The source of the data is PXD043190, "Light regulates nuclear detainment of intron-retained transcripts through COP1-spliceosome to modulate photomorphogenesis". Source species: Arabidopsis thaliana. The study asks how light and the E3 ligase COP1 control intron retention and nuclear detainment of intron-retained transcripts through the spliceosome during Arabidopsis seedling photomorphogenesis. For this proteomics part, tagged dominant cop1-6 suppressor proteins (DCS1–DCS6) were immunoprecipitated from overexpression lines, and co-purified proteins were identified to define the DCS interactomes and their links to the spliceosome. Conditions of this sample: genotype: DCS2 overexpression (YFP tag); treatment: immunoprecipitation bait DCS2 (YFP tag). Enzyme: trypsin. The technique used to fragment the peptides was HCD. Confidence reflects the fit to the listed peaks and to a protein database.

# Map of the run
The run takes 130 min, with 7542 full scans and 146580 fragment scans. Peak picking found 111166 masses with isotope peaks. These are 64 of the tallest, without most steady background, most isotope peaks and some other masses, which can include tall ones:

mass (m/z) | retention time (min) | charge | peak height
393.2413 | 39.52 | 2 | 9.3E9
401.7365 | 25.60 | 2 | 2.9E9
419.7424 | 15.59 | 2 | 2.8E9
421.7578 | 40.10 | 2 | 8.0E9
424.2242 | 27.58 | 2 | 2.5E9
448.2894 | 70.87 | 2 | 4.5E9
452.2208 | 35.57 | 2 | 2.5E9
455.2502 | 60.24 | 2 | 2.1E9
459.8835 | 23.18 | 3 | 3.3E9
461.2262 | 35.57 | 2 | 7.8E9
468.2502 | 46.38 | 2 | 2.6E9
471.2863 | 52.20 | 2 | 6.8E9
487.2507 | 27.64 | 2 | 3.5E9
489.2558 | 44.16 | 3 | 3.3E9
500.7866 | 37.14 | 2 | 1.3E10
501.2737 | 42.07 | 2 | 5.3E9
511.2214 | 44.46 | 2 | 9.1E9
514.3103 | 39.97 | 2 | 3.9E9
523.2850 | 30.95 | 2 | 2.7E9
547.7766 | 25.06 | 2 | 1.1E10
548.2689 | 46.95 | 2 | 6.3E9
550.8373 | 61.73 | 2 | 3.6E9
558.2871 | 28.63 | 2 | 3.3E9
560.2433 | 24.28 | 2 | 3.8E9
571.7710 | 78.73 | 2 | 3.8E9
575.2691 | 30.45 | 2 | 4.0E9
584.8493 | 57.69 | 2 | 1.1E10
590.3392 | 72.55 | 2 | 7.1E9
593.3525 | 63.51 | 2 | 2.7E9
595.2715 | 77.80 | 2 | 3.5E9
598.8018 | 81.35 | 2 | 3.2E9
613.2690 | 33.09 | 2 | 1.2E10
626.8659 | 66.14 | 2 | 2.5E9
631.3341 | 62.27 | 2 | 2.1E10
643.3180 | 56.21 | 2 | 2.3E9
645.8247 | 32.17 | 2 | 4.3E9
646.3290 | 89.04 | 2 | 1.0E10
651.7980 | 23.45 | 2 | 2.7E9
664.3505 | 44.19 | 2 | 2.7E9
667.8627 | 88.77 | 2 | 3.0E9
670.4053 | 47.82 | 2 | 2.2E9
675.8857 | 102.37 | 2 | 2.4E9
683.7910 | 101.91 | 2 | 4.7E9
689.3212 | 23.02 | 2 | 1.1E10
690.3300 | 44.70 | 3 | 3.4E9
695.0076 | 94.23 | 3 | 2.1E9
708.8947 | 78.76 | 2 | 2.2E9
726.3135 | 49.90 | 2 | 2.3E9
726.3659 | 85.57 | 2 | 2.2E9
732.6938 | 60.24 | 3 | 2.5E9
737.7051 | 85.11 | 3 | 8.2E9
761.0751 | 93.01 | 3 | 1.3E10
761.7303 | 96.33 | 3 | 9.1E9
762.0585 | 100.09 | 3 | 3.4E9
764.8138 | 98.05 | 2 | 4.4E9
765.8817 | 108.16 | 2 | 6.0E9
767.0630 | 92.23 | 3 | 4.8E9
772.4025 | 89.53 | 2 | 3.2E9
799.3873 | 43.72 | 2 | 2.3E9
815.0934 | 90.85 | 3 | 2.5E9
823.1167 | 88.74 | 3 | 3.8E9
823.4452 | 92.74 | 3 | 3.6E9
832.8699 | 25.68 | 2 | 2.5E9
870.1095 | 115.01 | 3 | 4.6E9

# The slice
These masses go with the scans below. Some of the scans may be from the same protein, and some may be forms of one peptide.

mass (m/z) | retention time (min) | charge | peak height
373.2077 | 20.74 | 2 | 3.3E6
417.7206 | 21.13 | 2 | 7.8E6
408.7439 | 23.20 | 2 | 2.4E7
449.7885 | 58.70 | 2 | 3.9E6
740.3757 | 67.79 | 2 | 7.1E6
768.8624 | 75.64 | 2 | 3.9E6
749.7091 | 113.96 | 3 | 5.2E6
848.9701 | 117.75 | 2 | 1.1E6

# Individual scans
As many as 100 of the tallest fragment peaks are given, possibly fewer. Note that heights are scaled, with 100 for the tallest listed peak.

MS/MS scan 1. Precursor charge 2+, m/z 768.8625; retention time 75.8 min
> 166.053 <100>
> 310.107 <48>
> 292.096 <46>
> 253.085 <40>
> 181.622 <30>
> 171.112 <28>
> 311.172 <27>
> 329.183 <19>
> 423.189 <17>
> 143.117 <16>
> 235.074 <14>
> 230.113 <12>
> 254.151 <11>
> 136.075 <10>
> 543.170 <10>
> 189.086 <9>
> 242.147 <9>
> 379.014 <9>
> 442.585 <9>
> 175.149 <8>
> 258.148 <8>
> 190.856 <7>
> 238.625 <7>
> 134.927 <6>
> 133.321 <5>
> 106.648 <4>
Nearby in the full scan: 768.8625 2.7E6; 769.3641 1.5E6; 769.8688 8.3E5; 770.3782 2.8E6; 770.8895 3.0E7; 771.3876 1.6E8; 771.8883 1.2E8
Rank 1: AVASISAGNDDLIGSM[Oxidation] (confidence 0.90)
Protein: Chaperonin 60 subunit alpha 1, chloroplastic (CPN60A1, P21238)
Peak annotations:
* 166.053 = y1
* 253.085 = y2
* 310.107 = y3
* 423.189 = y4
* 171.112 = b2
* 242.147 = b3
* 329.183 = b4
* 189.086 = y2-CH4SO
* 235.074 = y2-H2O
* 292.096 = y3-H2O
* 311.172 = b4-H2O
* 143.117 = a2

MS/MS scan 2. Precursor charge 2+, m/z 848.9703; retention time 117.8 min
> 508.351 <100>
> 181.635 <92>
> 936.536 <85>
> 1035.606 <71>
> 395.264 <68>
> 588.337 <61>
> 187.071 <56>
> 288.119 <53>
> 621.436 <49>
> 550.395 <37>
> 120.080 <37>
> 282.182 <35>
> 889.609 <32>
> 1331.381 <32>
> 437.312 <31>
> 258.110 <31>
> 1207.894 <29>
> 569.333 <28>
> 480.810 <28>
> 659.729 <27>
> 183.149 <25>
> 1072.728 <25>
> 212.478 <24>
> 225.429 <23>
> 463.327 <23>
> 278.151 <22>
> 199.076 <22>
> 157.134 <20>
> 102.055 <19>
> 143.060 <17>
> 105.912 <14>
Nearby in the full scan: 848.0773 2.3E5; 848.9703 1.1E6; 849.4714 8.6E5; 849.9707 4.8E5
Rank 1: APLLIIAEDVTGEALAT (confidence 0.90)
Protein: Chaperonin 60 subunit alpha 1, chloroplastic (CPN60A1, P21238)
Peak annotations:
* 282.182 = b3
* 395.264 = b4
* 508.351 = b5
* 621.436 = b6
* 936.536 = b9
* 1035.606 = b10
* 102.055 = y1-H2O
* 258.110 = int. GEA
* 288.119 = int. TGE
* 437.312 = int. PLLI
* 550.395 = int. PLLII

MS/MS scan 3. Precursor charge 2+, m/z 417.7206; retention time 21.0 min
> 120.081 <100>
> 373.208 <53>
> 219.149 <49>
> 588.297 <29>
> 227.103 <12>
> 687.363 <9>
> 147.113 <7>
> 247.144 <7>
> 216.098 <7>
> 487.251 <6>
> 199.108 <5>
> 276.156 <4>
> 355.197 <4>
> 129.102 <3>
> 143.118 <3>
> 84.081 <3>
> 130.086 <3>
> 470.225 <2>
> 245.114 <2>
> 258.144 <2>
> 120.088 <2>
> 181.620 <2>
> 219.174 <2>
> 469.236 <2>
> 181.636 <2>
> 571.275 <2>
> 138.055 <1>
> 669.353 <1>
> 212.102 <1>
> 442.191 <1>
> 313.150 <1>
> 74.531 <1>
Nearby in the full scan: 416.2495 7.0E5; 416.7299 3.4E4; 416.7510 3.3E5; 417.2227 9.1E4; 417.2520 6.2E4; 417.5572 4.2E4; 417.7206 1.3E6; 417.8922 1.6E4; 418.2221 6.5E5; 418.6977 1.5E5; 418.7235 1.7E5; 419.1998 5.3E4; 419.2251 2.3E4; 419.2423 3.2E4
Rank 1: FVTNPEK (confidence 0.99)
Protein: Chaperonin 60 subunit alpha 1, chloroplastic (CPN60A1, P21238)
Peak annotations:
* 147.113 = y1
* 276.156 = y2
* 373.208 = y3
* 487.251 = y4
* 588.297 = y5
* 687.363 = y6
* 247.144 = b2
* 129.102 = y1-H2O
* 130.086 = y1-NH3
* 258.144 = y2-H2O
* 355.197 = y3-H2O
* 469.236 = y4-H2O
* 470.225 = y4-NH3
* 571.275 = y5-NH3
* 669.353 = y6-H2O
* 219.149 = a2
* 199.108 = int. PE-CO
* 212.102 = int. NP
* 216.098 = int. TN
* 227.103 = int. PE
* 313.150 = int. TNP
* 442.191 = int. TNPE
* 84.081 = immonium K-NH3
* 120.081 = immonium F

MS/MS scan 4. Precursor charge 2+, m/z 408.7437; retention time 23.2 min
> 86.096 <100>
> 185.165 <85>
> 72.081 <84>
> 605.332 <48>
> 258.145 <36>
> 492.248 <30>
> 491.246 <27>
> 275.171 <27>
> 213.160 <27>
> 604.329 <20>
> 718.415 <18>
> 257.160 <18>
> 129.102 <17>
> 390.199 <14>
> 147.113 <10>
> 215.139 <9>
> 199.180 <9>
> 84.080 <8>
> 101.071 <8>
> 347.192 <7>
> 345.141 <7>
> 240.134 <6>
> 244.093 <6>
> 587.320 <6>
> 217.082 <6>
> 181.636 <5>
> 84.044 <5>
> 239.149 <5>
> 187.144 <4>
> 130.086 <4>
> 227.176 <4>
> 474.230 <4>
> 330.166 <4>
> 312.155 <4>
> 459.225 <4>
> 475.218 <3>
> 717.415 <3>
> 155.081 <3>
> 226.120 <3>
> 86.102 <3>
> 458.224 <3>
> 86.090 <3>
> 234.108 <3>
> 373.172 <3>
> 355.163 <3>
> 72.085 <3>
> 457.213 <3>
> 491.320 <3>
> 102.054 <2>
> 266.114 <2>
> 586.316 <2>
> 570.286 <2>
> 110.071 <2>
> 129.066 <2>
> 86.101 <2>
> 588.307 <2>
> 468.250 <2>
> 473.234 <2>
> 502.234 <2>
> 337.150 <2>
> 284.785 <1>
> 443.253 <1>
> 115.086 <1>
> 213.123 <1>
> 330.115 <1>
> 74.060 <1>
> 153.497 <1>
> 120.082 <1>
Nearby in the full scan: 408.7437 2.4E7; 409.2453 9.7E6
Rank 1: VLITDQK (confidence 0.95)
Protein: Chaperonin 60 subunit alpha 1, chloroplastic (CPN60A1, P21238)
Peak annotations:
* 147.113 = y1
* 275.171 = y2
* 390.199 = y3
* 491.246 = y4
* 604.329 = y5
* 717.415 = y6
* 213.160 = b2
* 129.102 = y1-H2O
* 130.086 = y1-NH3
* 257.160 = y2-H2O
* 258.145 = y2-NH3
* 373.172 = y3-NH3
* 473.234 = y4-H2O
* 586.316 = y5-H2O
* 185.165 = a2
* 187.144 = int. IT-CO
* 199.180 = int. LI-CO
* 215.139 = int. IT
* 217.082 = int. TD
* 227.176 = int. LI
* 244.093 = int. DQ
* 312.155 = int. ITD-H2O
* 330.166 = int. ITD
* 345.141 = int. TDQ
* 458.224 = int. ITDQ
* 72.081 = immonium V
* 74.060 = immonium T
* 84.044 = immonium Q-NH3
* 84.080 = immonium K-NH3
* 86.096 = immonium L/I
* 101.071 = immonium Q

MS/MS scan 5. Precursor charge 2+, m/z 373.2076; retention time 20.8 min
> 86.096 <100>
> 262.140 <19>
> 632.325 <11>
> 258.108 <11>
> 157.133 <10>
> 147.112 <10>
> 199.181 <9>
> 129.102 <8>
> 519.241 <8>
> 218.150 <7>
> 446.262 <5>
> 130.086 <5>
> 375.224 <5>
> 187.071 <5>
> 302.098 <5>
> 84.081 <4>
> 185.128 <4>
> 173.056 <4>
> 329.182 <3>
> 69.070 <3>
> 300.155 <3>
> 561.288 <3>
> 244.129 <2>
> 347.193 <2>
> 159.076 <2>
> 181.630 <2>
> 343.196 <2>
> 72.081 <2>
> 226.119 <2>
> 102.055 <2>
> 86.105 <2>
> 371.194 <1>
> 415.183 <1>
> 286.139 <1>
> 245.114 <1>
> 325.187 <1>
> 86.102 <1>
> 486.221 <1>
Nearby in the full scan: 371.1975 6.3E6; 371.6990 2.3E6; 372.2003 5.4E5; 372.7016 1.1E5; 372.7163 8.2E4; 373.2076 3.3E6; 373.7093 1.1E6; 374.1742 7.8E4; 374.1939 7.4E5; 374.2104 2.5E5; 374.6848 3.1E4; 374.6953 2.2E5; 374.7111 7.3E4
Rank 1: IADAIDK (confidence 0.99)
Protein: Chaperonin 60 subunit alpha 1, chloroplastic (CPN60A1, P21238)
Peak annotations:
* 147.112 = y1
* 262.140 = y2
* 375.224 = y3
* 446.262 = y4
* 561.288 = y5
* 632.325 = y6
* 185.128 = b2
* 300.155 = b3
* 371.194 = b4
* 129.102 = y1-H2O
* 130.086 = y1-NH3
* 244.129 = y2-H2O
* 245.114 = y2-NH3
* 157.133 = a2
* 343.196 = a4
* 159.076 = int. AD-CO
* 187.071 = int. AD
* 258.108 = int. ADA
* 415.183 = int. DAID
* 84.081 = immonium K-NH3
* 86.096 = immonium L/I

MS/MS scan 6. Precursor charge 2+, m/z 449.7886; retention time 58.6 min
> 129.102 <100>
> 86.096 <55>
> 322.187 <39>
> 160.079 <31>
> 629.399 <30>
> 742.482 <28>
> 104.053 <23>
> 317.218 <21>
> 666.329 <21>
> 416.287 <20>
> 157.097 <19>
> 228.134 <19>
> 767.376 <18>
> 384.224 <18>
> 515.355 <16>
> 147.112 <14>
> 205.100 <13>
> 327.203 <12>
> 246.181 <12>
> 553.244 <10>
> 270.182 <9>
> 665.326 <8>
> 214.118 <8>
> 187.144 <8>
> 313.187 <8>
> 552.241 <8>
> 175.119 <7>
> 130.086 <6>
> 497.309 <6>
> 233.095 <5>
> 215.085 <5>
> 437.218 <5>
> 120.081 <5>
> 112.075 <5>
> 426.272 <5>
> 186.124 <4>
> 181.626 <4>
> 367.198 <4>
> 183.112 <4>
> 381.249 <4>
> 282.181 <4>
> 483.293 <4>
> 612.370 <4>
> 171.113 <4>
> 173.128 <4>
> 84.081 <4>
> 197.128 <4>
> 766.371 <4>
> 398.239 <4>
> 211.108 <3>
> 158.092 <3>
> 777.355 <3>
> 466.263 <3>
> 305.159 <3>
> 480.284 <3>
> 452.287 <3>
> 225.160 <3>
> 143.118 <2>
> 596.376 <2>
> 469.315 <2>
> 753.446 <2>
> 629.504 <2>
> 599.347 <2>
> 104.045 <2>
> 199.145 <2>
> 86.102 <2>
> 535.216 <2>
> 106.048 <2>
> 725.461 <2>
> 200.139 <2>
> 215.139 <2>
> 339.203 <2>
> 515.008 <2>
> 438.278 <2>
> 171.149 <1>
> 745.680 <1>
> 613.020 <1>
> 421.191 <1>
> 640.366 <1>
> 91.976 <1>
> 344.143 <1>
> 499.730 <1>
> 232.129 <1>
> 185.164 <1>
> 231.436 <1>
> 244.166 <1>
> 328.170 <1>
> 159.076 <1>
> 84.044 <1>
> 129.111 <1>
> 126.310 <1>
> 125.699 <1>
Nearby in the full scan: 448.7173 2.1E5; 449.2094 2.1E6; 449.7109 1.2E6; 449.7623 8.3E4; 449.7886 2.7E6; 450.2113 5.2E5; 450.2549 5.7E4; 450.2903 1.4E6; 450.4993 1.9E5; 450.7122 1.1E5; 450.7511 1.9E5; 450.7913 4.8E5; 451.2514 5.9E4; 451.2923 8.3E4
Rank 1: GVLNVVAVK (confidence 0.99)
Protein: Chaperonin 60 subunit alpha 1, chloroplastic (CPN60A1, P21238)
Peak annotations:
* 147.112 = y1
* 246.181 = y2
* 317.218 = y3
* 416.287 = y4
* 515.355 = y5
* 629.399 = y6
* 742.482 = y7
* 157.097 = b2
* 270.182 = b3
* 384.224 = b4
* 483.293 = b5
* 130.086 = y1-NH3
* 612.370 = y6-NH3
* 725.461 = y7-NH3
* 367.198 = b4-NH3
* 466.263 = b5-NH3
* 129.102 = a2
* 143.118 = int. VA-CO
* 171.113 = int. VA
* 171.149 = int. VV-CO
* 186.124 = int. NV-CO
* 199.145 = int. VV
* 200.139 = int. LN-CO
* 214.118 = int. NV
* 228.134 = int. LN
* 313.187 = int. NVV
* 327.203 = int. VLN
* 426.272 = int. VLNV
* 84.081 = immonium K-NH3
* 86.096 = immonium L/I

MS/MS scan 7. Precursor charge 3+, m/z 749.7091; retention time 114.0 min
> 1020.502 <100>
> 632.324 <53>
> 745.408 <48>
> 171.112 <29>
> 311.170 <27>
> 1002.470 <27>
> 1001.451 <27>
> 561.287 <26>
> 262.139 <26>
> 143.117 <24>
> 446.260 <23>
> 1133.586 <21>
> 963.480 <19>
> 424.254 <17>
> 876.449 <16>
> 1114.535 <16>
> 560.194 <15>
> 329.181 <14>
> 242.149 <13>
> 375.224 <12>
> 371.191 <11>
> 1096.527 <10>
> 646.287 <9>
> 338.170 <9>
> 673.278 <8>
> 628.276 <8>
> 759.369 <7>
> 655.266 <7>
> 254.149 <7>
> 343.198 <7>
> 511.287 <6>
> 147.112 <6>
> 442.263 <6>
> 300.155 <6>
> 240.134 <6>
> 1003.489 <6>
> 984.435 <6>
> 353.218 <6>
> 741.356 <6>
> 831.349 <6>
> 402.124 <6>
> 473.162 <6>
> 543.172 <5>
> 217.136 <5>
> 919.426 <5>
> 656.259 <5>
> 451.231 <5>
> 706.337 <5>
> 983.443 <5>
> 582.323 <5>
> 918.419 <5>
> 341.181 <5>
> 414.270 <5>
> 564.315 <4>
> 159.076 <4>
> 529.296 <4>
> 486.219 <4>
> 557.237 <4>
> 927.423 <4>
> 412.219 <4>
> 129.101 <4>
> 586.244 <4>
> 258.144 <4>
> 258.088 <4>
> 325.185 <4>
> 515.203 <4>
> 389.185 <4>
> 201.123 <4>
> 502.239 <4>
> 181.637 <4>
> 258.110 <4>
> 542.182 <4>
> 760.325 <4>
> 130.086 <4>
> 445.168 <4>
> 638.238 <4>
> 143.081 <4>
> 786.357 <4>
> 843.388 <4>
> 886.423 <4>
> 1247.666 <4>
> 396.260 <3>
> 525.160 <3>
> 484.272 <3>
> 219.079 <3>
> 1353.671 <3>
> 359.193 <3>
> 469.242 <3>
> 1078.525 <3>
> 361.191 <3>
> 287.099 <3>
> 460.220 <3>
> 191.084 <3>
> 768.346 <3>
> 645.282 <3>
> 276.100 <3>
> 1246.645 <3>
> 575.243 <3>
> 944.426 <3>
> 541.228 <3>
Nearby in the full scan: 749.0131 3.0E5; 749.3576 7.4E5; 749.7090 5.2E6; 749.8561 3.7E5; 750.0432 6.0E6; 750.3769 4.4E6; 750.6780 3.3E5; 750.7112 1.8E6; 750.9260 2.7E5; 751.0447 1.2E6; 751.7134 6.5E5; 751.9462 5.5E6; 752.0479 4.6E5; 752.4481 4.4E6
Compared with scan 5, this peptide measures about 1501.70 Da heavier. Recurring here: that scan's y1, y2, y3, y4, y5 and y6.
Rank 1: AVASISAGNDDLIGSMIADAIDK (confidence 0.99)
Protein: Chaperonin 60 subunit alpha 1, chloroplastic (CPN60A1, P21238)
Peak annotations:
* 147.112 = y1
* 262.139 = y2
* 375.224 = y3
* 446.260 = y4
* 561.287 = y5
* 632.324 = y6
* 745.408 = y7
* 876.449 = y8
* 963.480 = y9
* 1020.502 = y10
* 1133.586 = y11
* 1003.489 = y20 2+
* 171.112 = b2
* 242.149 = b3
* 329.181 = b4
* 442.263 = b5
* 529.296 = b6
* 886.423 = b10
* 1001.451 = b11
* 1114.535 = b12
* 129.101 = y1-H2O
* 130.086 = y1-NH3
* 502.239 = y10-NH3 2+
* 311.170 = b4-H2O
* 424.254 = b5-H2O
* 511.287 = b6-H2O
* 582.323 = b7-H2O
* 983.443 = b11-H2O
* 1096.527 = b12-H2O
* 1353.671 = b15-H2O
* 143.117 = a2
* 414.270 = a5
* 159.076 = int. AS
* 191.084 = int. SM-CO
* 201.123 = int. SI
* 219.079 = int. SM
* 240.134 = int. VAS-H2O
* 258.088 = int. GSM-H2O
* 258.110 = int. ADA
* 258.144 = int. VAS
* 276.100 = int. GSM
* 287.099 = int. GND
* 300.155 = int. IAD
* 359.193 = int. ASIS
* 371.191 = int. IADA
* 389.185 = int. IGSM
* 402.124 = int. GNDD

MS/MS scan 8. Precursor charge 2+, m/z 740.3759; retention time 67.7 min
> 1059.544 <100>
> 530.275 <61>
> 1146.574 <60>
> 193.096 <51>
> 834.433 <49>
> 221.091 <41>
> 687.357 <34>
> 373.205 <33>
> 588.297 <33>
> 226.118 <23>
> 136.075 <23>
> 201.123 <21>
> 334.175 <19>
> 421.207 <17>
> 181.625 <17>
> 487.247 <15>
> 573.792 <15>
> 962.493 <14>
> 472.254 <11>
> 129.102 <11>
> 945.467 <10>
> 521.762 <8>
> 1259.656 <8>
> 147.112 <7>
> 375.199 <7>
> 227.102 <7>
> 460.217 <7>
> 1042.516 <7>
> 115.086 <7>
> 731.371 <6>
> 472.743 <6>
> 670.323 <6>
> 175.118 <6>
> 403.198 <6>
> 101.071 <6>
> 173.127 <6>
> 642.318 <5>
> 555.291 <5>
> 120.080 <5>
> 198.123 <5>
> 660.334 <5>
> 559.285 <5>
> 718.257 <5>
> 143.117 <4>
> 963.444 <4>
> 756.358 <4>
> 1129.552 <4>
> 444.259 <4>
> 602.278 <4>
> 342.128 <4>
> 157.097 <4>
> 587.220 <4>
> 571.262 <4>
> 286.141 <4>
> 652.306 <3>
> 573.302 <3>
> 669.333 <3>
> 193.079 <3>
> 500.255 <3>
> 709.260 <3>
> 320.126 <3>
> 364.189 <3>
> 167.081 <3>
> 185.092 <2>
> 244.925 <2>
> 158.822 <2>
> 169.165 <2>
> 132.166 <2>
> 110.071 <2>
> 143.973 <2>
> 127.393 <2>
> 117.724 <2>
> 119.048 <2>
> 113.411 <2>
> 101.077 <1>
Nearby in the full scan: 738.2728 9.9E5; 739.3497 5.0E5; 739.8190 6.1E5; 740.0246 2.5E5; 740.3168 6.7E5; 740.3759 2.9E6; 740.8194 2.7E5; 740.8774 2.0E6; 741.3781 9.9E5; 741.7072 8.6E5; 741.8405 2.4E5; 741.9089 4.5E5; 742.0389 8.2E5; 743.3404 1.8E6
Against scan 3, the neutral mass is about 645.31 Da heavier. Recurring here: scan 3's y1, y3, y4 and y5.
Rank 1: GYISPQFVTNPEK (confidence 0.99)
Protein: Chaperonin 60 subunit alpha 1, chloroplastic (CPN60A1, P21238)
Peak annotations:
* 147.112 = y1
* 373.205 = y3
* 487.247 = y4
* 588.297 = y5
* 834.433 = y7
* 962.493 = y8
* 1059.544 = y9
* 530.275 = y9 2+
* 1146.574 = y10
* 573.792 = y10 2+
* 1259.656 = y11
* 221.091 = b2
* 334.175 = b3
* 421.207 = b4
* 129.102 = y1-H2O
* 945.467 = y8-NH3
* 472.743 = y8-H2O 2+
* 1042.516 = y9-NH3
* 521.762 = y9-NH3 2+
* 1129.552 = y10-NH3
* 403.198 = b4-H2O
* 193.096 = a2
* 731.371 = precursor-H2O 2+
* 157.097 = int. SP-CO
* 167.081 = int. SP-H2O
* 173.127 = int. IS-CO
* 185.092 = int. SP
* 198.123 = int. PQ-CO
* 201.123 = int. IS
* 226.118 = int. PQ
* 227.102 = int. PE
* 375.199 = int. QFV
* 460.217 = int. SPQF
* 472.254 = int. PQFV
* 573.302 = int. PQFVT
* 101.071 = immonium Q
* 120.080 = immonium F
* 136.075 = immonium Y

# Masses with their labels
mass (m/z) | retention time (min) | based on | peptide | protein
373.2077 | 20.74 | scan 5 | IADAIDK | CPN60A1
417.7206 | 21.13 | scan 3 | FVTNPEK | CPN60A1
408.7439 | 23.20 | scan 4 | VLITDQK | CPN60A1
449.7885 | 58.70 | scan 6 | GVLNVVAVK | CPN60A1
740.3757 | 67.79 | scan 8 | GYISPQFVTNPEK | CPN60A1
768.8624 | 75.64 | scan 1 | AVASISAGNDDLIGSM[Oxidation] | CPN60A1
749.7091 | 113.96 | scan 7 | AVASISAGNDDLIGSMIADAIDK | CPN60A1
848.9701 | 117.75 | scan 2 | APLLIIAEDVTGEALAT | CPN60A1

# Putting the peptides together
- Scans 1, 2, 3, 4, 5, 6, 7 and 8: 8 peptides of Chaperonin 60 subunit alpha 1, chloroplastic (CPN60A1, P21238). These scans cover residues 190-212, 242-254, 264-270, 289-305 and 313-321 of its 586 residues.